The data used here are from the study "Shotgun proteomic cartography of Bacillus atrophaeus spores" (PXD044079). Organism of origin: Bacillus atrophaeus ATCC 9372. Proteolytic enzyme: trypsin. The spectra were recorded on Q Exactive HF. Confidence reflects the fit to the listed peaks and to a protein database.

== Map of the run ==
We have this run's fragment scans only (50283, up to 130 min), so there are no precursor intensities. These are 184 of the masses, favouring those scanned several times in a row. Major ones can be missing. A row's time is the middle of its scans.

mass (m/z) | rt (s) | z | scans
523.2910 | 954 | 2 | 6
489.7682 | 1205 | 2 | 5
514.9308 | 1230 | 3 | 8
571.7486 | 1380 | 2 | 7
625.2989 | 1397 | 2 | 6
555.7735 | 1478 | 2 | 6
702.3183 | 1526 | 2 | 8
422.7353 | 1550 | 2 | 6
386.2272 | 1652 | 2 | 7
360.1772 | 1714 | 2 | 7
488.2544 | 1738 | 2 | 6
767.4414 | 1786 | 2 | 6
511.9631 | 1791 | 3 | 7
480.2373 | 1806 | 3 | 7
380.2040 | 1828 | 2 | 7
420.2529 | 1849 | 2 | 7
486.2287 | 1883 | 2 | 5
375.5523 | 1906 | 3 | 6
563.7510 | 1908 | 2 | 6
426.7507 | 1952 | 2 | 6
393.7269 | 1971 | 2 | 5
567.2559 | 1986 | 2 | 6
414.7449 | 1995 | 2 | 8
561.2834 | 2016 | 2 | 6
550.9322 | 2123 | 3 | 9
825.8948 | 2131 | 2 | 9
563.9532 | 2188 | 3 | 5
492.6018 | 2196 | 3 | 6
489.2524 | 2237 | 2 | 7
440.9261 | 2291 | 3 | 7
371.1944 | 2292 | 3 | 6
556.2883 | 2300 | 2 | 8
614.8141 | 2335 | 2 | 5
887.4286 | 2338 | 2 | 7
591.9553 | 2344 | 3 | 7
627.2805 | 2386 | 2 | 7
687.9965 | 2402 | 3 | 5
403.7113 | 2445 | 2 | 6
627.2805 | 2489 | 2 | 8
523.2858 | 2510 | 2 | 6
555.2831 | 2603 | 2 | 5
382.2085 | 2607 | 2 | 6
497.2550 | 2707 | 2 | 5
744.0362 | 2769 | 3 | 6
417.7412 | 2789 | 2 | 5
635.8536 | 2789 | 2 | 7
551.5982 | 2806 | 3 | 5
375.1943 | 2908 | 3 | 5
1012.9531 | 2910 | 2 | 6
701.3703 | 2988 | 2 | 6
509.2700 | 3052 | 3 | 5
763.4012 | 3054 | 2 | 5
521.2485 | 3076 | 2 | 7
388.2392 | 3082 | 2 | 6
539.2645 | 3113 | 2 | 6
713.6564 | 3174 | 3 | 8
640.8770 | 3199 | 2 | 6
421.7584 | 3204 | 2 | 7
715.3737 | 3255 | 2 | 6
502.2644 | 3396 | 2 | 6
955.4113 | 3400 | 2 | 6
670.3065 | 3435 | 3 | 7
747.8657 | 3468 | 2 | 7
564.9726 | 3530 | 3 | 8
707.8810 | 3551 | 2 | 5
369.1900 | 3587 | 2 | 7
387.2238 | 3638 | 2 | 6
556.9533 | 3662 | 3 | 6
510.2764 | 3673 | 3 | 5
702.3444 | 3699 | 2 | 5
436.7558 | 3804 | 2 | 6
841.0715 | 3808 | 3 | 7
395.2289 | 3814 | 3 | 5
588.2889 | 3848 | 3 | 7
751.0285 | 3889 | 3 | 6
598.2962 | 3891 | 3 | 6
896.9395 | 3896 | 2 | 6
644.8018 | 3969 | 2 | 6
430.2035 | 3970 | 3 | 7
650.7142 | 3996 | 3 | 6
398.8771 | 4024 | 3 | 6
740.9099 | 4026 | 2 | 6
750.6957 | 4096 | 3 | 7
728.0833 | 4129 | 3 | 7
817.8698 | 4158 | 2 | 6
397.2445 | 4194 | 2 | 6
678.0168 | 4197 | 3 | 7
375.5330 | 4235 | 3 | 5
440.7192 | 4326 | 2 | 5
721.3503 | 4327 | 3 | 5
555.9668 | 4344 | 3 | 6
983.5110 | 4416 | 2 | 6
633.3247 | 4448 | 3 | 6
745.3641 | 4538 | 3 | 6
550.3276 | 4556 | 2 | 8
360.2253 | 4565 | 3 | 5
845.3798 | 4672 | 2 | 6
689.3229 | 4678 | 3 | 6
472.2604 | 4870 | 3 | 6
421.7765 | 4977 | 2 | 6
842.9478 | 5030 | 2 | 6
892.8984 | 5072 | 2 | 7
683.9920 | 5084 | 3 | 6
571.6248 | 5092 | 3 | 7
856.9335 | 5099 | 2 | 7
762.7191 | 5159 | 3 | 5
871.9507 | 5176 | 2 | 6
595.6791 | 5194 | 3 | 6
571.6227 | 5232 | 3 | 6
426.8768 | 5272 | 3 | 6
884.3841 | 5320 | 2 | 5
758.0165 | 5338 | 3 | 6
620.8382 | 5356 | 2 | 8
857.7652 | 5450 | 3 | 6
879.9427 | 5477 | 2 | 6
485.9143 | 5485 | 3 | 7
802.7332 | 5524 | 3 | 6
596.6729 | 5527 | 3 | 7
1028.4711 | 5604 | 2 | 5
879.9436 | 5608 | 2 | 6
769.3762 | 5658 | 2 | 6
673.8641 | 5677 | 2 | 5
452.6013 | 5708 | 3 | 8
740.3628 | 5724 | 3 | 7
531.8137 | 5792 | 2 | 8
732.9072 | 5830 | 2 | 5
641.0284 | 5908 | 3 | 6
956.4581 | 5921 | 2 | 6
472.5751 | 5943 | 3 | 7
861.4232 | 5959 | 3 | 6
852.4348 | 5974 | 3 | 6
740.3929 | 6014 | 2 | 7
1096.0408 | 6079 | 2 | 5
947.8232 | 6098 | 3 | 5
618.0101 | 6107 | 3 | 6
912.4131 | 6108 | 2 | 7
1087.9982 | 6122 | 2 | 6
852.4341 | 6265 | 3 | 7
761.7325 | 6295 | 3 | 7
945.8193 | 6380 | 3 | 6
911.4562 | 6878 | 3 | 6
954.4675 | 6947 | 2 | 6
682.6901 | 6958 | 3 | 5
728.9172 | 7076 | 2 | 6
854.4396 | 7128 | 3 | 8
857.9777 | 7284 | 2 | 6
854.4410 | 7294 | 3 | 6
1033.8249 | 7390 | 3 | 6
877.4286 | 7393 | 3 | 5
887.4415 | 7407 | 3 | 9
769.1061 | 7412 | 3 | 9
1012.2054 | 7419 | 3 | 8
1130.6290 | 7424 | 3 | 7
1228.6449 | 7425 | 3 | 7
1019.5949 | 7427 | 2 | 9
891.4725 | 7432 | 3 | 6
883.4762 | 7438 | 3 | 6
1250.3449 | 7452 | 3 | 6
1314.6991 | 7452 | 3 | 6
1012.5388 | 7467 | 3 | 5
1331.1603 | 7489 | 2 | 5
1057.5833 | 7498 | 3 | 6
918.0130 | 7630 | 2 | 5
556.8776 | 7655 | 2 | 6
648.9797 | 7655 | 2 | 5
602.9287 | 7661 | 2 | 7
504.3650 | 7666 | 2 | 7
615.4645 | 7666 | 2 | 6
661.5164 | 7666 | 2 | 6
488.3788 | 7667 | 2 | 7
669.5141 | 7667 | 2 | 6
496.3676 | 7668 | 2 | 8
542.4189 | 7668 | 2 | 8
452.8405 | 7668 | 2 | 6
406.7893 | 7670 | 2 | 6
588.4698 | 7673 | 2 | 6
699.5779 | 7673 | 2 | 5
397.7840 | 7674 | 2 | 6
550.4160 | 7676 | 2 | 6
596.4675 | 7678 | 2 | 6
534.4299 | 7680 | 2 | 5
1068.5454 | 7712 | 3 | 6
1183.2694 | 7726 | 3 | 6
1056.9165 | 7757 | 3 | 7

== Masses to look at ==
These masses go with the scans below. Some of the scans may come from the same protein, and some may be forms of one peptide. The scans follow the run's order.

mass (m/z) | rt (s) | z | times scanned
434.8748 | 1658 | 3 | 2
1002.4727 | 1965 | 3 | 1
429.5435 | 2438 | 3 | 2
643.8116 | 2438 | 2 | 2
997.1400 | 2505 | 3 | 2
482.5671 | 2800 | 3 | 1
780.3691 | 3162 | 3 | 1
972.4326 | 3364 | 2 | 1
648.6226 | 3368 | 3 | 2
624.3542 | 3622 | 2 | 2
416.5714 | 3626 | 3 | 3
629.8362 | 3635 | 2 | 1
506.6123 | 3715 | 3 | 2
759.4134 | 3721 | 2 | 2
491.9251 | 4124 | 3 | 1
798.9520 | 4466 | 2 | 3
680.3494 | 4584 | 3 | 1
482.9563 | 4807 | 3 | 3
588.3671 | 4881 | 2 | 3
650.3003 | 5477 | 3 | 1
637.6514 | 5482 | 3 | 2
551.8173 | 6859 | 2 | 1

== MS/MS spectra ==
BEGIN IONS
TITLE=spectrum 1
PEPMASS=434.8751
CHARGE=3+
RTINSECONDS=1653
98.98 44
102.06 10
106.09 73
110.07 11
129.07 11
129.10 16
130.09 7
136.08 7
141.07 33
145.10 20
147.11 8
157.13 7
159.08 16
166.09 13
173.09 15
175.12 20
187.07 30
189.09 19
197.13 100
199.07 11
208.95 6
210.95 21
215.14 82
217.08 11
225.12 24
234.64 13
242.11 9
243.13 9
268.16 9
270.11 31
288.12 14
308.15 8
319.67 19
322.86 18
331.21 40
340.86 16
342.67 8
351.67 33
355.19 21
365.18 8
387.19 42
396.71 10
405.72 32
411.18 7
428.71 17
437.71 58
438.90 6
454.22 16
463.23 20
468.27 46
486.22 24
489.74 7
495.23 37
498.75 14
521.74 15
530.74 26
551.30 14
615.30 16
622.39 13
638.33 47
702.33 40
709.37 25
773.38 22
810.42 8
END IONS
Peak annotations: 215.14 [a2], 437.71 [y8++], 638.33 [y6-CH4SO], 468.27 [y4], 387.19 [y7++], 331.21 [y3], 702.33 [y6], 495.23 [y9++], 351.67 [y6++], 141.07 [internal AS-H2O], 405.72 [y8-CH4SO++], 270.11 [internal ADT-H2O], 187.07 [internal AD], 530.74 [y10++], 709.37 [y7-CH4SO], 486.22 [y9-H2O++], 225.12 [b2-H2O], 773.38 [y7], 355.19 [y7-CH4SO++], 175.12 [y1], 145.10 [internal TA-CO], 463.23 [y9-CH4SO++], 319.67 [y6-CH4SO++], 189.09 [internal DT-CO], 428.71 [y8-H2O++], 159.08 [internal AS], 615.30 [y5], 521.74 [y10-H2O++], 173.09 [internal TA], 498.75 [y10-CH4SO++], 288.12 [internal ADT], 551.30 [y5-CH4SO], 234.64 [y4++], 199.07 [internal DT-H2O], 110.07 [immonium H], 217.08 [internal DT], 102.06 [a1], 243.13 [b2], 342.67 [y6-H2O++], 810.42 [y8-CH4SO], 308.15 [y5++], 411.18 [b4-H2O]
Best match: ELADTASM[+15.9949]HGVR [0.99]
Protein: Bifunctional cytochrome P450/NADPH--P450 reductase (BATR1942_01195, A0ABN3Z921)

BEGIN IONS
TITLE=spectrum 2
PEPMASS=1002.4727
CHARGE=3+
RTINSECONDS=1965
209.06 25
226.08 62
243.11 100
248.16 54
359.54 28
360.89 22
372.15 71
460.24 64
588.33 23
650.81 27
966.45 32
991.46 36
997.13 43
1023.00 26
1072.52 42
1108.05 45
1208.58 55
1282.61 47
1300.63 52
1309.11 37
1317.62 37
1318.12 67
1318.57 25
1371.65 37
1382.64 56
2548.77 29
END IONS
Peak annotations: 243.11 [b2], 372.15 [b3], 1318.12 [y24++ isotope], 460.24 [y4], 226.08 [b2-NH3], 1208.58 [y22++], 248.16 [y2], 1300.63 [y11], 1282.61 [y11-H2O], 1108.05 [y20++], 1072.52 [y19++], 1371.65 [y12], 1317.62 [y24++], 1309.11 [y24-NH3++], 966.45 [y17++], 650.81 [y11++], 1023.00 [y18++], 588.33 [y5]
Best match: NQEAM[+15.9949]NSAVLTSDEKAPDDQKEKPDTK [0.90]
Protein: Bifunctional cytochrome P450/NADPH--P450 reductase (BATR1942_01195, A0ABN3Z921)

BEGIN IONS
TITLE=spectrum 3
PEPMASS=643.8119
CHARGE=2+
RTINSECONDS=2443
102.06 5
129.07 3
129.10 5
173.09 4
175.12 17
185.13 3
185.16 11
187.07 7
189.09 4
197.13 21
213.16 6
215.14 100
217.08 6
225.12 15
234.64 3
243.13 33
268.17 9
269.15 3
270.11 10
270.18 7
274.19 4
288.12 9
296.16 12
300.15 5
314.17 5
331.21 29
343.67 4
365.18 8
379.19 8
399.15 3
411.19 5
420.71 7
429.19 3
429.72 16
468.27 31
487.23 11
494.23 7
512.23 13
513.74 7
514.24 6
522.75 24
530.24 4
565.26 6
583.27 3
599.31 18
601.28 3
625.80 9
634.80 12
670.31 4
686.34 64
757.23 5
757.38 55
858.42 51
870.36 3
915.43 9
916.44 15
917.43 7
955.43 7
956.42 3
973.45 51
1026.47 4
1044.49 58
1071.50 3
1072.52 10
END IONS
Relative to scan 1, this peptide measures about 15.99 Da lighter. Recurring here: that scan's b2, y1, y3 and y4. Shifted by that mass, divided by the ion's charge: that scan's y5 to 599.31, y6 to 686.34, y6++ to 343.67, y7 to 757.38, y7++ to 379.19.
Peak annotations: 215.14 [a2], 686.34 [y6], 1044.49 [y10], 757.38 [y7], 858.42 [y8], 973.45 [y9], 243.13 [b2], 468.27 [y4], 331.21 [y3], 522.75 [y10++], 599.31 [y5], 175.12 [y1], 429.72 [y8++], 225.12 [b2-H2O], 512.23 [b5-H2O], 296.16 [b3-H2O], 634.80 [prec-H2O++], 487.23 [y9++], 270.11 [internal ADT-H2O], 288.12 [internal ADT], 379.19 [y7++], 187.07 [internal AD], 513.74 [y10-H2O++], 420.71 [y8-H2O++], 955.43 [y9-H2O], 217.08 [internal DT], 514.24 [y10-NH3++], 314.17 [b3], 300.15 [internal LAD], 102.06 [a1], 411.19 [b4-H2O], 173.09 [internal TA], 343.67 [y6++], 274.19 [y2], 189.09 [internal DT-CO], 530.24 [b5], 185.13 [internal LA], 583.27 [b6-H2O], 601.28 [b6], 429.19 [b4]
Best match: ELADTASMHGVR [0.99]
Protein: Bifunctional cytochrome P450/NADPH--P450 reductase (BATR1942_01195, A0ABN3Z921)

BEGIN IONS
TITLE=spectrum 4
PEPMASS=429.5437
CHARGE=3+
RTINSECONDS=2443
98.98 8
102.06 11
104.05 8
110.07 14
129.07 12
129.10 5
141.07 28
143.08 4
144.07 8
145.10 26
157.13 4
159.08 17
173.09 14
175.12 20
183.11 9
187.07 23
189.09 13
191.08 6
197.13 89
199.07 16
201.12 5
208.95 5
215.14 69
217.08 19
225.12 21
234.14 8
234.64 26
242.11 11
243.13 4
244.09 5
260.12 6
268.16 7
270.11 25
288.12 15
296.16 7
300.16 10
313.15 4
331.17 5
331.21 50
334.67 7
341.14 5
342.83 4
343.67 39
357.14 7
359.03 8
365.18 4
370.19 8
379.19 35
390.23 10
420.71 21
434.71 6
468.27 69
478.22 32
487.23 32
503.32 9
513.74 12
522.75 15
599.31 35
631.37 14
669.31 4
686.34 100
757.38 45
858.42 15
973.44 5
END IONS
The same neutral mass as scan 3, in a different charge state and at about the same time. The peaks in common include that scan's y5, y6, y6++, y7, y7++, y8, y9++ and y10++.
Peak annotations: 686.34 [y6], 468.27 [y4], 215.14 [a2], 331.21 [y3], 757.38 [y7], 343.67 [y6++], 599.31 [y5], 379.19 [y7++], 487.23 [y9++], 478.22 [y9-H2O++], 141.07 [internal AS-H2O], 234.64 [y4++], 145.10 [internal TA-CO], 270.11 [internal ADT-H2O], 187.07 [internal AD], 420.71 [y8-H2O++], 225.12 [b2-H2O], 175.12 [y1], 217.08 [internal DT], 159.08 [internal AS], 199.07 [internal DT-H2O], 522.75 [y10++], 288.12 [internal ADT], 858.42 [y8], 173.09 [internal TA], 110.07 [immonium H], 189.09 [internal DT-CO], 513.74 [y10-H2O++], 242.11 [internal TAS-H2O], 102.06 [a1], 300.16 [y5++], 104.05 [immonium M], 370.19 [y7-H2O++], 296.16 [b3-H2O], 334.67 [y6-H2O++], 260.12 [internal TAS], 669.31 [y6-NH3], 243.13 [b2]
Best match: ELADTASMHGVR [0.99]
Protein: Bifunctional cytochrome P450/NADPH--P450 reductase (BATR1942_01195, A0ABN3Z921)

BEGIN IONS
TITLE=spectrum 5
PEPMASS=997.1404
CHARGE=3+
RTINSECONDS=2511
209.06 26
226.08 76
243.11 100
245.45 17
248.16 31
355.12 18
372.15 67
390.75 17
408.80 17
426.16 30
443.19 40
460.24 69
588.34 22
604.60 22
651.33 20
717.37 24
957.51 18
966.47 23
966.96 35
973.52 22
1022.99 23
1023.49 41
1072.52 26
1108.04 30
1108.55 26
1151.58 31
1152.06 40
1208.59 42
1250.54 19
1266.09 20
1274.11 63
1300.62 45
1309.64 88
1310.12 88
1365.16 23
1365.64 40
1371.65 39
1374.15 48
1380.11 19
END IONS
Against scan 2, the neutral mass is about 16.00 Da lighter. Shared peaks include that scan's y5, y11, y12, y17++, y18++, y19++, y20++ and y22++. Shifted by that mass, divided by the ion's charge: scan 2's y24++ to 1309.64.
Peak annotations: 243.11 [b2], 1309.64 [y24++], 226.08 [b2-NH3], 460.24 [y4], 372.15 [b3], 1274.11 [y23++], 1374.15 [y25++], 1300.62 [y11], 1208.59 [y22++], 1023.49 [y18++ isotope], 443.19 [b4], 1365.64 [y25-NH3++], 1371.65 [y12], 966.96 [y17++ isotope], 248.16 [y2], 1151.58 [y21++], 1108.04 [y20++], 426.16 [b4-NH3], 1072.52 [y19++], 717.37 [y6], 966.47 [y17++], 1022.99 [y18++], 1365.16 [y25-H2O++], 973.52 [y8], 588.34 [y5], 355.12 [b3-NH3]
Best match: NQEAMNSAVLTSDEKAPDDQKEKPDTK [0.99]
Protein: Bifunctional cytochrome P450/NADPH--P450 reductase (BATR1942_01195, A0ABN3Z921)

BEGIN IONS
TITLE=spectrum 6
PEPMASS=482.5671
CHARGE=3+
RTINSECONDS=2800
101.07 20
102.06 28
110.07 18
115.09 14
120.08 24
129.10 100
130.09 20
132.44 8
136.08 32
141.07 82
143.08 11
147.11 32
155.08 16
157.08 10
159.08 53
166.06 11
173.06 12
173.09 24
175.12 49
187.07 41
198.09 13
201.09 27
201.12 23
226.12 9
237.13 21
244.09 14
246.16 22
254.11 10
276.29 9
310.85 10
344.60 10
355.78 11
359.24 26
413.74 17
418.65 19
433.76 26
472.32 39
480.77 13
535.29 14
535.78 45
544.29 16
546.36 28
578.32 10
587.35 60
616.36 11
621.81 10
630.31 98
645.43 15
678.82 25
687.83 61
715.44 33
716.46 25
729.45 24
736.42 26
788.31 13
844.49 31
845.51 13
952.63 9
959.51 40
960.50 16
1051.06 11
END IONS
Peak annotations: 630.31 [y11++], 687.83 [y12++], 587.35 [y5], 159.08 [a2], 175.12 [y1], 535.78 [y9-NH3++], 187.07 [b2], 959.51 [y8], 472.32 [y4], 715.44 [y6], 844.49 [y7], 102.06 [immonium E], 359.24 [y3], 678.82 [y12-H2O++], 246.16 [y2], 101.07 [immonium Q], 413.74 [y7-H2O++], 544.29 [y9++], 244.09 [b3], 535.29 [y9-H2O++], 173.06 [internal DG], 621.81 [y11-NH3++]
Best match: ADGDQDEKDLLAR [0.99]
Protein: Bifunctional cytochrome P450/NADPH--P450 reductase (BATR1942_01195, A0ABN3Z921)

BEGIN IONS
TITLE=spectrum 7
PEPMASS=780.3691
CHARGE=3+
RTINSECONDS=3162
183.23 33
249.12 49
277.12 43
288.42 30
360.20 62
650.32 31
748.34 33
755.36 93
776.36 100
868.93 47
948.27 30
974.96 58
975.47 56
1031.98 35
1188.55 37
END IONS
Peak annotations: 776.36 [y7], 755.36 [y13++], 360.20 [y3], 974.96 [y17++], 249.12 [a2], 868.93 [y15++], 277.12 [b2], 1031.98 [y18++], 650.32 [y17+++]
Best match: FENPDQVPHHAYKPFGN[+0.9840]GQR [0.90]
Protein: Bifunctional cytochrome P450/NADPH--P450 reductase (BATR1942_01195, A0ABN3Z921)

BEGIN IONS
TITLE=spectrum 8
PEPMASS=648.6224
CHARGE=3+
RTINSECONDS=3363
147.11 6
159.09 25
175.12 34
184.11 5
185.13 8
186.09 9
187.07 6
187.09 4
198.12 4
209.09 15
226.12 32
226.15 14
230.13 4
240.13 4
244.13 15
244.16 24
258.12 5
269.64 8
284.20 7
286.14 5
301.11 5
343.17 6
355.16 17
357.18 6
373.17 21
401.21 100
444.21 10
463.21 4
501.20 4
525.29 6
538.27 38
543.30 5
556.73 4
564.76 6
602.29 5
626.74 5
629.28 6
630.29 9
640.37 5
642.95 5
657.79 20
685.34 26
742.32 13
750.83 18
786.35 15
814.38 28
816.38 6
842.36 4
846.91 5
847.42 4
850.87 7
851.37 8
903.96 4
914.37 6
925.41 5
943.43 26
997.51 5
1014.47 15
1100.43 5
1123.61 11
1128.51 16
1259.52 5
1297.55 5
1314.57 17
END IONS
Peak annotations: 401.21 [y3], 538.27 [y4], 175.12 [y1], 226.12 [b2-H2O], 814.38 [y6], 685.34 [y5], 943.43 [y7], 159.09 [immonium W], 373.17 [b3], 657.79 [y11++], 750.83 [y12++], 1314.57 [y11], 355.16 [b3-H2O], 1128.51 [y9], 1014.47 [y8], 786.35 [y13++], 244.13 [b2], 742.32 [y12-NH3++], 444.21 [b4], 186.09 [internal NA], 630.29 [b5], 851.37 [y14++ isotope], 269.64 [y4++], 850.87 [y14++], 564.76 [y9++], 343.17 [y5++], 629.28 [y10++], 187.07 [internal GE], 1259.52 [b11], 642.95 [prec-NH3+++], 258.12 [internal AW], 1297.55 [y11-NH3], 602.29 [a5], 925.41 [y7-H2O], 301.11 [internal GEN], 230.13 [internal AW-CO], 842.36 [y14-NH3++], 463.21 [y7-H2O++], 556.73 [b10-H2O++], 187.09 [b3++]
Best match: DKEAWGENAEEFHPER [0.99]
Protein: Bifunctional cytochrome P450/NADPH--P450 reductase (BATR1942_01195, A0ABN3Z921)

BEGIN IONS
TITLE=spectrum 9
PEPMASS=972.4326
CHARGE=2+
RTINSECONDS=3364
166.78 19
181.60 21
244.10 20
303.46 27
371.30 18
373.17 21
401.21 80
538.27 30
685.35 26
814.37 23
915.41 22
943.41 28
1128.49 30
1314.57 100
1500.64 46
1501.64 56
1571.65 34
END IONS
Same neutral mass as scan 8, at another charge and at about the same time. Shared peaks include scan 8's b3, y3, y4, y5, y6, y7, y9 and y11.
Peak annotations: 1314.57 [y11], 401.21 [y3], 1501.64 [y12 isotope], 1500.64 [y12], 538.27 [y4], 1128.49 [y9], 943.41 [y7], 685.35 [y5], 814.37 [y6], 373.17 [b3]
Best match: DKEAWGENAEEFHPER [0.99]
Protein: Bifunctional cytochrome P450/NADPH--P450 reductase (BATR1942_01195, A0ABN3Z921)

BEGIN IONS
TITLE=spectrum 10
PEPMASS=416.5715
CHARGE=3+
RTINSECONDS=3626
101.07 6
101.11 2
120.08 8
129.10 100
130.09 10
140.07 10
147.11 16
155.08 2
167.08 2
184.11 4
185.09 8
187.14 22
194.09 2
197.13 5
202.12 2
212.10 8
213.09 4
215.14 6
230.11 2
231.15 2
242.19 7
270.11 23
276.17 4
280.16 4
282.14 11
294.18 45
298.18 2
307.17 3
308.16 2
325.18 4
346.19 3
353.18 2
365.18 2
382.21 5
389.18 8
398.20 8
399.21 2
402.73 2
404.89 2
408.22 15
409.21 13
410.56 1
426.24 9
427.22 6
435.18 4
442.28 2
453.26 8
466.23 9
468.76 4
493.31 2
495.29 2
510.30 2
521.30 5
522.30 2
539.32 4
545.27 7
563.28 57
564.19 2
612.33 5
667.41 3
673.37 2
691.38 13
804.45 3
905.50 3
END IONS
Peak annotations: 129.10 [y1-H2O], 563.28 [y5], 294.18 [y2], 270.11 [internal PGD], 187.14 [internal TL-CO], 147.11 [y1], 409.21 [y3], 691.38 [y6], 282.14 [y5++], 130.09 [y1-NH3], 466.23 [y4], 426.24 [b4-H2O], 212.10 [b2-H2O], 120.08 [immonium F], 398.20 [internal KPGD], 453.26 [y8++], 545.27 [y5-H2O], 242.19 [internal LK], 427.22 [b4-NH3], 101.07 [a1], 215.14 [internal TL], 197.13 [internal TL-H2O], 276.17 [y2-H2O], 539.32 [b5-H2O], 468.76 [b9-H2O++], 325.18 [b3-H2O], 213.09 [b2-NH3], 804.45 [y7], 346.19 [y6++], 667.41 [b6-H2O], 905.50 [y8], 155.08 [internal PG], 230.11 [b2], 202.12 [a2], 673.37 [y6-H2O], 402.73 [y7++], 101.11 [immonium K], 410.56 [prec-H2O+++]
Best match: QTLTLKPGDFK [0.99]
Protein: Bifunctional cytochrome P450/NADPH--P450 reductase (BATR1942_01195, A0ABN3Z921)

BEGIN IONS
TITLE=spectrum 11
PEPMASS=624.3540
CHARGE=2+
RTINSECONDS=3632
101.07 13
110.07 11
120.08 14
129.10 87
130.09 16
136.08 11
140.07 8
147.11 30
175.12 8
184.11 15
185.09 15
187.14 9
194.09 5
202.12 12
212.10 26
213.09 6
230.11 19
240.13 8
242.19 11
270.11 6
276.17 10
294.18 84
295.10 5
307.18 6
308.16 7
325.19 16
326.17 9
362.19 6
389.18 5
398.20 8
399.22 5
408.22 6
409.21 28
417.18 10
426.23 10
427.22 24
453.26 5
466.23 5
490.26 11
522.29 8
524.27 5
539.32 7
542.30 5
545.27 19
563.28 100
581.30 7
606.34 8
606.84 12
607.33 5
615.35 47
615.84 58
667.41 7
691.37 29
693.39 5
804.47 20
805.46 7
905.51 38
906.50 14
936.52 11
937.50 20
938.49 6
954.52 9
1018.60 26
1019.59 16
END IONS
Same neutral mass as scan 10, in a different charge state and at about the same time. Shared peaks include scan 10's y2, y3, y4, y5, y6, y7, y8 and y8++.
Peak annotations: 563.28 [y5], 129.10 [y1-H2O], 294.18 [y2], 615.84 [prec-NH3++], 615.35 [prec-H2O++], 905.51 [y8], 147.11 [y1], 691.37 [y6], 409.21 [y3], 1018.60 [y9], 212.10 [b2-H2O], 427.22 [b4-NH3], 937.50 [b9-NH3], 804.47 [y7], 545.27 [y5-H2O], 230.11 [b2], 130.09 [y1-NH3], 325.19 [b3-H2O], 120.08 [immonium F], 101.07 [a1], 202.12 [a2], 242.19 [internal LK], 936.52 [b9-H2O], 426.23 [b4-H2O], 417.18 [internal PGDF], 276.17 [y2-H2O], 954.52 [b9], 326.17 [b3-NH3], 398.20 [internal KPGD], 667.41 [b6-H2O], 539.32 [b5-H2O], 213.09 [b2-NH3], 270.11 [internal PGD], 453.26 [y8++], 466.23 [y4], 542.30 [b10-H2O++]
Best match: QTLTLKPGDFK [0.99]
Protein: Bifunctional cytochrome P450/NADPH--P450 reductase (BATR1942_01195, A0ABN3Z921)

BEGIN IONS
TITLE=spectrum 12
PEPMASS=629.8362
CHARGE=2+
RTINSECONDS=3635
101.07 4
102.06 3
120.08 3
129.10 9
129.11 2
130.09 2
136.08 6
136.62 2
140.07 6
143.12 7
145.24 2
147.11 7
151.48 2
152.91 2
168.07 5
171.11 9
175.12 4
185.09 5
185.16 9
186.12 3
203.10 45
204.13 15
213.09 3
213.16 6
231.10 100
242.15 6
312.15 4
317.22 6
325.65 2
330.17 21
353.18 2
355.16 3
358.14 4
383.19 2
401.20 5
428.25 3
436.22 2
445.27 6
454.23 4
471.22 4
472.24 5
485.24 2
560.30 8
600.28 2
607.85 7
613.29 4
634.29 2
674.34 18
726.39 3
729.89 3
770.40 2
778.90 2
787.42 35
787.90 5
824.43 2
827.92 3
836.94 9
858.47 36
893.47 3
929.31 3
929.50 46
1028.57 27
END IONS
Peak annotations: 231.10 [b2], 929.50 [y9], 203.10 [a2], 858.47 [y8], 787.42 [y7], 1028.57 [y10], 330.17 [b3], 674.34 [y6], 204.13 [y2], 171.11 [internal VA], 129.10 [y1-H2O], 560.30 [y5], 143.12 [internal VA-CO], 147.11 [y1], 317.22 [y3], 242.15 [internal QI], 445.27 [y4], 401.20 [b4], 472.24 [b5], 101.07 [immonium Q], 312.15 [b3-H2O], 471.22 [internal LNDQ], 358.14 [internal NDQ], 454.23 [b5-H2O], 428.25 [y4-NH3], 102.06 [immonium E], 213.09 [b2-H2O], 186.12 [y2-H2O], 130.09 [y1-NH3], 770.40 [y7-NH3], 383.19 [b4-H2O]
Best match: TEVAALNDQIGK [0.99]
Protein: Bifunctional cytochrome P450/NADPH--P450 reductase (BATR1942_01195, A0ABN3Z921)

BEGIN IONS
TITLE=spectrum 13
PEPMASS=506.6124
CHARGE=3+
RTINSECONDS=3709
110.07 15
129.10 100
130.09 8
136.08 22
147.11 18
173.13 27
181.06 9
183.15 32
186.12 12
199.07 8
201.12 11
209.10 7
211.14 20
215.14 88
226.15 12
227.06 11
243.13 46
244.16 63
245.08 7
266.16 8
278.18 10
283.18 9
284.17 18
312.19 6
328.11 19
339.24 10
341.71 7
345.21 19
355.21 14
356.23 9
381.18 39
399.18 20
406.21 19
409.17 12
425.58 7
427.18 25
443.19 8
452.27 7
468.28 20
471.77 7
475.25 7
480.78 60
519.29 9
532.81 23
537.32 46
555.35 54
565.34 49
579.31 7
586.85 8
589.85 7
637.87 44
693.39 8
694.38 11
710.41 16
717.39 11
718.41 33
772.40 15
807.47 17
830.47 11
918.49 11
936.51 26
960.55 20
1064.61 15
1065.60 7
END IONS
Peak annotations: 129.10 [y1-H2O], 244.16 [y2], 480.78 [y9++], 555.35 [y5], 537.32 [y10++], 718.41 [y6], 427.18 [b4-H2O], 136.08 [immonium Y], 960.55 [y9], 345.21 [y3], 328.11 [b3-H2O], 406.21 [internal GGKY], 147.11 [y1], 226.15 [y2-H2O], 227.06 [b2-H2O], 278.18 [y5++], 356.23 [internal IGGK], 130.09 [y1-NH3], 586.85 [y11++], 245.08 [b2], 475.25 [internal YPIT], 452.27 [y8++], 471.77 [y9-H2O++], 312.19 [internal PIT]
Best match: EDTVIGGKYPITPK [0.99]
Protein: Bifunctional cytochrome P450/NADPH--P450 reductase (BATR1942_01195, A0ABN3Z921)
Likely also present: IEPLKEIEPIAHK, 3+, precursor 506.30. Ions: 243.13 [b2], 284.17 [y2], 355.21 [y3], 565.34 [y5], 694.38 [y6], 710.41 [b6], 807.47 [y7], 936.51 [y8]

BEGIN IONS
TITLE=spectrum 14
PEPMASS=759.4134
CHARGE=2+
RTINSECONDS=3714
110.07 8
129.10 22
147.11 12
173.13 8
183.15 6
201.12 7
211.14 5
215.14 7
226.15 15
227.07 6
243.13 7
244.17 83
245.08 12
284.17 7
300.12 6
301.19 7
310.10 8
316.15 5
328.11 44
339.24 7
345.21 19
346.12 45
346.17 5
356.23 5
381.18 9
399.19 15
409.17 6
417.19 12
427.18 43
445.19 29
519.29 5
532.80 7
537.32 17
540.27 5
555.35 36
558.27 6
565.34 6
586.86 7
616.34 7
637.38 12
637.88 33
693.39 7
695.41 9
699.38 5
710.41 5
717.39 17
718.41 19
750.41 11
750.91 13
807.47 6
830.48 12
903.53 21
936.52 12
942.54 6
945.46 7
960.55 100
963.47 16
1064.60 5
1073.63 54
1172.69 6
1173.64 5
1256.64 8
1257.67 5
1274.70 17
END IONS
The same neutral mass as scan 13, in a different charge state and at about the same time. Recurring here: that scan's y1, y2, y3, y5, y6, y9, y10++ and y11++.
Peak annotations: 960.55 [y9], 244.17 [y2], 1073.63 [y10], 346.12 [b3], 328.11 [b3-H2O], 427.18 [b4-H2O], 555.35 [y5], 445.19 [b4], 129.10 [y1-H2O], 903.53 [y8], 345.21 [y3], 718.41 [y6], 537.32 [y10++], 963.47 [b9], 226.15 [y2-H2O], 750.91 [prec-H2O++ isotope], 637.38 [y12++], 417.19 [a4], 147.11 [y1], 245.08 [b2], 750.41 [prec-H2O++], 173.13 [internal TV-CO], 1256.64 [b12-H2O], 201.12 [internal TV], 215.14 [internal IT], 945.46 [b9-H2O], 586.86 [y11++], 558.27 [b5], 942.54 [y9-H2O], 183.15 [internal PI-CO], 227.07 [b2-H2O], 1172.69 [y11], 356.23 [internal IGGK], 211.14 [internal PI], 316.15 [internal DTV]
Best match: EDTVIGGKYPITPK [0.99]
Protein: Bifunctional cytochrome P450/NADPH--P450 reductase (BATR1942_01195, A0ABN3Z921)

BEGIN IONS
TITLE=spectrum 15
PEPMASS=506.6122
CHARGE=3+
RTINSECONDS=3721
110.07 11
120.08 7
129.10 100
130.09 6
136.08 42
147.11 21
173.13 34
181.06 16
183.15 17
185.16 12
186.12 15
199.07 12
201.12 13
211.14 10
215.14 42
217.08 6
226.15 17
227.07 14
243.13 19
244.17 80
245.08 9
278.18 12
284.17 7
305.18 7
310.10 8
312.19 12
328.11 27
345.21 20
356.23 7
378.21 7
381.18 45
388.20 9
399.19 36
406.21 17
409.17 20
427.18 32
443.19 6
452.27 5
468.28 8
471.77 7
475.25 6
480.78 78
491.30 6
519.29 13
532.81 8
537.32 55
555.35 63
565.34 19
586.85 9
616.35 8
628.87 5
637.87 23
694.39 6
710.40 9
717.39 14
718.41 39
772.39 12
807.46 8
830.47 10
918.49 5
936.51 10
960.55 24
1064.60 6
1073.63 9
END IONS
The same precursor as scan 13 and at about the same time. Recurring here: scan 13's y5, y5++, y6, y8++, y9, y9++, y10++ and y11++.
Peak annotations: 129.10 [y1-H2O], 244.17 [y2], 480.78 [y9++], 555.35 [y5], 537.32 [y10++], 136.08 [immonium Y], 215.14 [internal IT], 718.41 [y6], 173.13 [internal TV-CO], 427.18 [b4-H2O], 328.11 [b3-H2O], 960.55 [y9], 147.11 [y1], 345.21 [y3], 406.21 [internal GGKY], 183.15 [internal PI-CO], 226.15 [y2-H2O], 186.12 [internal GK], 227.07 [b2-H2O], 201.12 [internal TV], 312.19 [internal PIT], 278.18 [y5++], 211.14 [internal PI], 1073.63 [y10], 586.85 [y11++], 245.08 [b2], 471.77 [y9-H2O++], 356.23 [internal IGGK], 130.09 [y1-NH3], 475.25 [internal YPIT], 217.08 [a2], 452.27 [y8++], 628.87 [y12-NH3++]
Best match: EDTVIGGKYPITPK [0.99]
Protein: Bifunctional cytochrome P450/NADPH--P450 reductase (BATR1942_01195, A0ABN3Z921)

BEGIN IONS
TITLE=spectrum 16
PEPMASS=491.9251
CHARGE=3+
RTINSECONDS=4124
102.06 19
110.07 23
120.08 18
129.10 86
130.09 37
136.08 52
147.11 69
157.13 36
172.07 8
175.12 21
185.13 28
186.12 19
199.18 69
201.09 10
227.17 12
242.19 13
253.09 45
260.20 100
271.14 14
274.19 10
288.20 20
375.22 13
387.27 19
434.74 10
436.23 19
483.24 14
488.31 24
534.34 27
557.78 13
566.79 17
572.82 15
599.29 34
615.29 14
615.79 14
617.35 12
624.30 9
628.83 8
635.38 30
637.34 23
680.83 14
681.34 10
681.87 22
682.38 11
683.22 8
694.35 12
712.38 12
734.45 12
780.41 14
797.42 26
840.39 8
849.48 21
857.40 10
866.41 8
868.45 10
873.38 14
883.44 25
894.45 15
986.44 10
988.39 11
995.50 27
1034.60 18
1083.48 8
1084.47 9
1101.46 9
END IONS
Peak annotations: 260.20 [y2], 129.10 [y1-H2O], 147.11 [y1], 199.18 [a2], 136.08 [immonium Y], 253.09 [internal DH], 130.09 [y1-NH3], 995.50 [y8], 488.31 [y4], 110.07 [immonium H], 102.06 [immonium E], 566.79 [y9++], 894.45 [y7], 680.83 [y11++], 615.29 [y10-H2O++], 780.41 [y6], 615.79 [y10-NH3++], 375.22 [y3], 557.78 [y9-H2O++], 242.19 [y2-H2O], 694.35 [b6], 227.17 [b2], 617.35 [y5], 986.44 [b8], 857.40 [b7], 624.30 [y10++], 840.39 [b7-NH3]
Best match: LIDHTNYELDIK [0.99]
Protein: Bifunctional cytochrome P450/NADPH--P450 reductase (BATR1942_01195, A0ABN3Z921)
Likely also present: LAEQGKDVTFLVR, 3+, precursor 492.61. Ions: 175.12 [y1], 185.13 [b2], 274.19 [y2], 387.27 [y3], 534.34 [y4], 635.38 [y5], 734.45 [y6], 849.48 [y7], 1034.60 [y9]

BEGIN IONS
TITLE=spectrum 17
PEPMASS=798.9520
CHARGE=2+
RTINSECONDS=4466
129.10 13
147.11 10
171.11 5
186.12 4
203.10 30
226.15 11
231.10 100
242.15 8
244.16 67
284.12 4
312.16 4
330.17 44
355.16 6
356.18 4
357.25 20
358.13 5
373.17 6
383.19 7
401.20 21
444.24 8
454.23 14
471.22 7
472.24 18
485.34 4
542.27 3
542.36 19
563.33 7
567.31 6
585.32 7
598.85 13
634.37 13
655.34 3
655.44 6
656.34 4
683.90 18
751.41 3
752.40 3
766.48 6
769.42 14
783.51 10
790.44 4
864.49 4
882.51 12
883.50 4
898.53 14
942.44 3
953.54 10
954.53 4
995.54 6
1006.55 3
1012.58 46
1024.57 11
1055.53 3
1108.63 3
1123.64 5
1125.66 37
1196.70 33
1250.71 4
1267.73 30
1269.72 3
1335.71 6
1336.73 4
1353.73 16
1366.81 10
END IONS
Relative to scan 12, the neutral mass is about 338.23 Da heavier. Shared peaks include that scan's b2, b3, b4, b5 and y1. Moved by the same mass: scan 12's y2 to 542.36 (y5 here), y3 to 655.44 (y6 here), y4 to 783.51 (y7 here), y5 to 898.53 (y8 here), y6 to 1012.58 (y9 here).
Peak annotations: 231.10 [b2], 244.16 [y2], 1012.58 [y9], 330.17 [b3], 1125.66 [y10], 1196.70 [y11], 1267.73 [y12], 203.10 [a2], 401.20 [b4], 357.25 [y3], 542.36 [y5], 683.90 [y13++], 472.24 [b5], 1353.73 [b13], 898.53 [y8], 454.23 [b5-H2O], 129.10 [y1-H2O], 634.37 [y12++], 598.85 [y11++], 226.15 [y2-H2O], 1366.81 [y13], 783.51 [y7], 147.11 [y1], 242.15 [internal QI], 444.24 [a5], 383.19 [b4-H2O], 563.33 [y10++], 471.22 [internal LNDQ], 585.32 [b6], 655.44 [y6], 567.31 [b6-H2O], 995.54 [y9-NH3], 766.48 [y7-NH3], 171.11 [internal VA], 358.13 [internal NDQ], 186.12 [internal GK], 312.16 [b3-H2O], 485.34 [y4], 790.44 [prec-NH3++], 1250.71 [y12-NH3], 1108.63 [y10-NH3], 1055.53 [b10]
Best match: TEVAALNDQIGKLPK [0.99]
Protein: Bifunctional cytochrome P450/NADPH--P450 reductase (BATR1942_01195, A0ABN3Z921)

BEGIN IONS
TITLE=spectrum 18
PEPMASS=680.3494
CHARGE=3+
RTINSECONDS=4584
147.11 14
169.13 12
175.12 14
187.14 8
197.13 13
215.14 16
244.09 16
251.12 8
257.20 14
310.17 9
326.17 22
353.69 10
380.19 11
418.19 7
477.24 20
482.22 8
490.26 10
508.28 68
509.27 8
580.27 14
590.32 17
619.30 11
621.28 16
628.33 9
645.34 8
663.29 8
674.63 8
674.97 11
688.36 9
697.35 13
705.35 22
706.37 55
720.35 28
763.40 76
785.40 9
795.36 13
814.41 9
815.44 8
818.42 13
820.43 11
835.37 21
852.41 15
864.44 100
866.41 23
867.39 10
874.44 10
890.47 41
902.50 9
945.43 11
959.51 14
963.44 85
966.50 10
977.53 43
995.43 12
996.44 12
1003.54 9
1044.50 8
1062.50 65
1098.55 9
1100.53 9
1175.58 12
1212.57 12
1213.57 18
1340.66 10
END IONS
Peak annotations: 864.44 [y8], 963.44 [b8], 763.40 [y7], 508.28 [y4], 1062.50 [b9], 706.37 [y6], 977.53 [y9], 720.35 [b6], 835.37 [b7], 215.14 [internal LT], 621.28 [b5], 244.09 [internal DQ], 147.11 [y1], 959.51 [y9-H2O], 197.13 [internal LT-H2O], 1175.58 [b10], 945.43 [b8-H2O], 490.26 [y4-H2O], 353.69 [y6++], 688.36 [y6-H2O], 310.17 [y2], 482.22 [b8++], 1044.50 [b9-H2O], 187.14 [internal LT-CO], 418.19 [b7++]
Best match: KAYEEVDQVLTGPTPTYK [0.99]
Protein: Bifunctional cytochrome P450/NADPH--P450 reductase (BATR1942_01195, A0ABN3Z921)

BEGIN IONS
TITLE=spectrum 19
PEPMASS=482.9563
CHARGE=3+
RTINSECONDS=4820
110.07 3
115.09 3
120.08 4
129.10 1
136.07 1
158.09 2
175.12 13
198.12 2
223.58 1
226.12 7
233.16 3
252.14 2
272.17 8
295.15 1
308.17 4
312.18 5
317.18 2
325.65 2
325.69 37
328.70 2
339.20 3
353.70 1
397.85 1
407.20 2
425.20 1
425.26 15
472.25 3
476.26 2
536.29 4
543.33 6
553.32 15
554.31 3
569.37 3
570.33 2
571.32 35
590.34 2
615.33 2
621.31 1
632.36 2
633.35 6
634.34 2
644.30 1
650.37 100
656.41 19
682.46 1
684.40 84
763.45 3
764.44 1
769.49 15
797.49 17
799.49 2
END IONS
Peak annotations: 650.37 [y5], 684.40 [b6], 325.69 [y5++], 571.32 [b5], 656.41 [a6], 797.49 [b7], 553.32 [y4], 425.26 [y3], 769.49 [a7], 175.12 [y1], 226.12 [internal PQ], 633.35 [y5-NH3], 543.33 [a5], 312.18 [y2], 536.29 [y4-NH3], 339.20 [internal IPQ], 472.25 [b4], 110.07 [immonium H], 763.45 [y6], 198.12 [internal PQ-CO], 317.18 [y5-NH3++], 158.09 [y1-NH3], 476.26 [internal PQLH], 295.15 [y2-NH3]
Best match: DRISVLIPQLHR [0.99]
Protein: Bifunctional cytochrome P450/NADPH--P450 reductase (BATR1942_01195, A0ABN3Z921)

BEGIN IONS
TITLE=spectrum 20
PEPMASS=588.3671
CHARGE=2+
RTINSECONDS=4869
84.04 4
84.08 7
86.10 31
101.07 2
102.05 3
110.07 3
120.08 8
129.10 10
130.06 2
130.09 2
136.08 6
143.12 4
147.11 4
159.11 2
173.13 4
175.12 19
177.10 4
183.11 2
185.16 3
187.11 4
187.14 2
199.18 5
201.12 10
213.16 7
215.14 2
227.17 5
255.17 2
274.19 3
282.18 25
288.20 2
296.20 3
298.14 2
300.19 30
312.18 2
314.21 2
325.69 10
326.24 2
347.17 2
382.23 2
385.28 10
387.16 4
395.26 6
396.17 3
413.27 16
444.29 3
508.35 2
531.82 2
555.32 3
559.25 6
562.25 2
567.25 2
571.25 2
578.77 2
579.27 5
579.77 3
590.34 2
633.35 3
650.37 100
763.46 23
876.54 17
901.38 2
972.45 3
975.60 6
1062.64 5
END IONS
Relative to scan 19, this peptide measures about 271.13 Da lighter. The peaks in common include that scan's y1, y2, y5, y5++ and y6. Moved by the same mass: scan 19's b4 to 201.12 (b2 here), b5 to 300.19 (b3 here), b6 to 413.27 (b4 here).
Peak annotations: 650.37 [y5], 86.10 [immonium L/I], 300.19 [b3], 282.18 [b3-H2O], 763.46 [y6], 175.12 [y1], 876.54 [y7], 413.27 [b4], 325.69 [y5++], 201.12 [b2], 385.28 [a4], 213.16 [internal VL], 975.60 [y8], 395.26 [b4-H2O], 1062.64 [y9], 227.17 [internal LI], 199.18 [internal LI-CO], 84.04 [immonium Q-NH3], 173.13 [a2], 187.11 [internal SV], 110.07 [immonium H], 185.16 [internal VL-CO], 633.35 [y5-NH3], 183.11 [b2-H2O], 101.07 [immonium Q], 159.11 [internal SV-CO], 508.35 [b5-H2O], 382.23 [y6++], 312.18 [y2], 326.24 [internal VLI], 531.82 [y9++]
Best match: ISVLIPQLHR [0.99]
Protein: Bifunctional cytochrome P450/NADPH--P450 reductase (BATR1942_01195, A0ABN3Z921)

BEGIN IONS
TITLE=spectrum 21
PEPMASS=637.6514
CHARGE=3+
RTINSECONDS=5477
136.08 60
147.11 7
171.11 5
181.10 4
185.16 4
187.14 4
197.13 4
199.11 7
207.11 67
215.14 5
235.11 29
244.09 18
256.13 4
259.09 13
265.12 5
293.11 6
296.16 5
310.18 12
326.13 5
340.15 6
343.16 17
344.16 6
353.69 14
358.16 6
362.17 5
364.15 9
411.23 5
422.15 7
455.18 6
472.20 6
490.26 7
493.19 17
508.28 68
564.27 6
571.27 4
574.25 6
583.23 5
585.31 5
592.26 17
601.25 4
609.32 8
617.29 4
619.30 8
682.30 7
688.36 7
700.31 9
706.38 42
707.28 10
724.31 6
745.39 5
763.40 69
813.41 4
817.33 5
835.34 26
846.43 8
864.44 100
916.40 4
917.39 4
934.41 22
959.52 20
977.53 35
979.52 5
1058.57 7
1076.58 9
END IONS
Relative to scan 18, this peptide measures about 128.09 Da lighter. Shared peaks include scan 18's y1, y2, y4, y6, y6++, y7, y8 and y9. Shifted by that mass: that scan's b5 to 493.19 (b4 here), b6 to 592.26 (b5 here), b7 to 707.28 (b6 here), b8 to 835.34 (b7 here), b9 to 934.41 (b8 here).
Peak annotations: 864.44 [y8], 763.40 [y7], 508.28 [y4], 207.11 [a2], 136.08 [immonium Y], 706.38 [y6], 977.53 [y9], 235.11 [b2], 835.34 [b7], 934.41 [b8], 959.52 [y9-H2O], 244.09 [internal DQ], 493.19 [b4], 592.26 [b5], 343.16 [internal VDQ], 353.69 [y6++], 259.09 [internal EE], 310.18 [y2], 707.28 [b6], 364.15 [b3], 1076.58 [y10], 609.32 [y5], 846.43 [y8-H2O], 199.11 [internal PT], 147.11 [y1], 688.36 [y6-H2O], 490.26 [y4-H2O], 422.15 [internal YEE], 1058.57 [y10-H2O], 293.11 [internal YE], 344.16 [internal PTY-H2O], 472.20 [internal EVDQ], 564.27 [a5], 574.25 [b5-H2O], 215.14 [internal LT], 745.39 [y7-H2O], 817.33 [b7-H2O], 362.17 [internal PTY], 411.23 [y3], 171.11 [internal PT-CO], 296.16 [y5-H2O++], 265.12 [internal TY], 917.39 [b8-NH3], 187.14 [internal LT-CO], 916.40 [b8-H2O], 256.13 [internal TGP], 181.10 [internal PT-H2O], 197.13 [internal LT-H2O]
Best match: AYEEVDQVLTGPTPTYK [0.99]
Protein: Bifunctional cytochrome P450/NADPH--P450 reductase (BATR1942_01195, A0ABN3Z921)

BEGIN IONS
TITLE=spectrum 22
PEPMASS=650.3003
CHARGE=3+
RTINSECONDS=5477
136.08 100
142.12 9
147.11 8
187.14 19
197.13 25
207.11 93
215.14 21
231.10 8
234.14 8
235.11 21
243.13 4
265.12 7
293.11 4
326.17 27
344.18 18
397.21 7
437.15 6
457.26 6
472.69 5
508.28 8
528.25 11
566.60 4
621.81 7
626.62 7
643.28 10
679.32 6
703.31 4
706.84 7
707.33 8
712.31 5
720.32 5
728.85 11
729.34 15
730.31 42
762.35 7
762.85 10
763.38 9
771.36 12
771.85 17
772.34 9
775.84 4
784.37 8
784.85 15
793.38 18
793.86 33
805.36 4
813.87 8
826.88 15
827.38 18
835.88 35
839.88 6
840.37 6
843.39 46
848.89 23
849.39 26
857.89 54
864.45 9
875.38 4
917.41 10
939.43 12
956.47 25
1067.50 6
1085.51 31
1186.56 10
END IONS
Compared with scan 21, this peptide measures about 37.95 Da heavier. The peaks in common include scan 21's b2, y1, y4 and y8.
Peak annotations: 136.08 [immonium Y], 207.11 [a2], 857.89 [y15++], 849.39 [y15-NH3++], 848.89 [y15-H2O++], 235.11 [b2], 793.38 [y14++], 784.85 [y14-NH3++], 939.43 [y16++], 728.85 [y13++], 864.45 [y8], 784.37 [y14-H2O++], 147.11 [y1], 508.28 [y4], 397.21 [internal PTPT], 626.62 [y16+++], 679.32 [y12++]
Best match: AYEEVDQVLTGPTPTYK + a calcium ion in place of two protons (+37.947 Da) (site open) [0.90]
Protein: Bifunctional cytochrome P450/NADPH--P450 reductase (BATR1942_01195, A0ABN3Z921)

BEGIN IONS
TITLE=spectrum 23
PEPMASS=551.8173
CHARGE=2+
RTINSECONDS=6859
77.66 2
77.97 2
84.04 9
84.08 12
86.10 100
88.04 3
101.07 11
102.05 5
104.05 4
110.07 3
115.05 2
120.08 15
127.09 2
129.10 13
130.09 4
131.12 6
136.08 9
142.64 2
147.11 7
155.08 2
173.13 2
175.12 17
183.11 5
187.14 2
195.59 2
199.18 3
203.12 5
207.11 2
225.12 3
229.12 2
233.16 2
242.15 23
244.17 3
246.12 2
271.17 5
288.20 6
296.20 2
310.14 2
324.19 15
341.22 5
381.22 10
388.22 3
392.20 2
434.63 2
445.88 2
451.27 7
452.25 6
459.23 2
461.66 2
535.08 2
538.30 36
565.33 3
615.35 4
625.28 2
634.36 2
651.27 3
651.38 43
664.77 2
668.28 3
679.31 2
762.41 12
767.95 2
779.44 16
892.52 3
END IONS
Peak annotations: 86.10 [immonium L/I], 651.38 [y5], 538.30 [y4], 242.15 [internal LQ], 175.12 [y1], 779.44 [y6], 324.19 [b3], 762.41 [y6-NH3], 101.07 [immonium Q], 381.22 [y6-H2O++], 84.04 [a1], 136.08 [immonium Y], 451.27 [y3], 452.25 [b4], 288.20 [y2], 341.22 [internal VLQ], 271.17 [y2-NH3], 183.11 [a2], 892.52 [y7], 565.33 [b5], 296.20 [a3], 634.36 [b6-H2O]
Best match: [-17.0265]-QVLQLSYIR [0.99]
Protein: Bifunctional cytochrome P450/NADPH--P450 reductase (BATR1942_01195, A0ABN3Z921)

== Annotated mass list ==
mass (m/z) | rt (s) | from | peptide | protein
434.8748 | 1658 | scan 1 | ELADTASM[+15.9949]HGVR | Bifunctional cytochrome P450/NADPH--P450 reductase (A0ABN3Z921)
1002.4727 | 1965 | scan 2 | NQEAM[+15.9949]NSAVLTSDEKAPDDQKEKPDTK | Bifunctional cytochrome P450/NADPH--P450 reductase (A0ABN3Z921)
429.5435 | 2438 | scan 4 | ELADTASMHGVR | Bifunctional cytochrome P450/NADPH--P450 reductase (A0ABN3Z921)
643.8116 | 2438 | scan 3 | ELADTASMHGVR | Bifunctional cytochrome P450/NADPH--P450 reductase (A0ABN3Z921)
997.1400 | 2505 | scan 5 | NQEAMNSAVLTSDEKAPDDQKEKPDTK | Bifunctional cytochrome P450/NADPH--P450 reductase (A0ABN3Z921)
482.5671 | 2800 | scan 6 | ADGDQDEKDLLAR | Bifunctional cytochrome P450/NADPH--P450 reductase (A0ABN3Z921)
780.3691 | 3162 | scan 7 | FENPDQVPHHAYKPFGN[+0.9840]GQR | Bifunctional cytochrome P450/NADPH--P450 reductase (A0ABN3Z921)
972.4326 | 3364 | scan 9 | DKEAWGENAEEFHPER | Bifunctional cytochrome P450/NADPH--P450 reductase (A0ABN3Z921)
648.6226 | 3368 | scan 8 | DKEAWGENAEEFHPER | Bifunctional cytochrome P450/NADPH--P450 reductase (A0ABN3Z921)
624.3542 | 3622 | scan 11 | QTLTLKPGDFK | Bifunctional cytochrome P450/NADPH--P450 reductase (A0ABN3Z921)
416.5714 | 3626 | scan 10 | QTLTLKPGDFK | Bifunctional cytochrome P450/NADPH--P450 reductase (A0ABN3Z921)
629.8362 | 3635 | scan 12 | TEVAALNDQIGK | Bifunctional cytochrome P450/NADPH--P450 reductase (A0ABN3Z921)
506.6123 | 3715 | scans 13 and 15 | EDTVIGGKYPITPK | Bifunctional cytochrome P450/NADPH--P450 reductase (A0ABN3Z921)
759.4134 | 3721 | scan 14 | EDTVIGGKYPITPK | Bifunctional cytochrome P450/NADPH--P450 reductase (A0ABN3Z921)
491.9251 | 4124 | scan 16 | LIDHTNYELDIK | Bifunctional cytochrome P450/NADPH--P450 reductase (A0ABN3Z921)
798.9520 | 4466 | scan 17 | TEVAALNDQIGKLPK | Bifunctional cytochrome P450/NADPH--P450 reductase (A0ABN3Z921)
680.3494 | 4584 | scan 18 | KAYEEVDQVLTGPTPTYK | Bifunctional cytochrome P450/NADPH--P450 reductase (A0ABN3Z921)
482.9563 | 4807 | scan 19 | DRISVLIPQLHR | Bifunctional cytochrome P450/NADPH--P450 reductase (A0ABN3Z921)
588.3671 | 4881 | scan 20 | ISVLIPQLHR | Bifunctional cytochrome P450/NADPH--P450 reductase (A0ABN3Z921)
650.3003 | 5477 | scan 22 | AYEEVDQVLTGPTPTYK with a calcium ion in place of two protons (+37.947 Da); the site is not settled | Bifunctional cytochrome P450/NADPH--P450 reductase (A0ABN3Z921)
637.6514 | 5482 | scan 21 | AYEEVDQVLTGPTPTYK | Bifunctional cytochrome P450/NADPH--P450 reductase (A0ABN3Z921)
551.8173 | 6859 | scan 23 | [-17.0265]-QVLQLSYIR | Bifunctional cytochrome P450/NADPH--P450 reductase (A0ABN3Z921)

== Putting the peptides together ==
- Scans 1, 2, 3, 4, 5, 6, 7, 8, 9, 10, 11, 12, 13, 14, 15, 16, 17, 18, 19, 20, 21, 22 and 23: 15 peptides of Bifunctional cytochrome P450/NADPH--P450 reductase (BATR1942_01195, A0ABN3Z921). These scans cover residues 227-239, 292-318, 340-401, 426-448, 455-481 and 510-536 of its 1061 residues.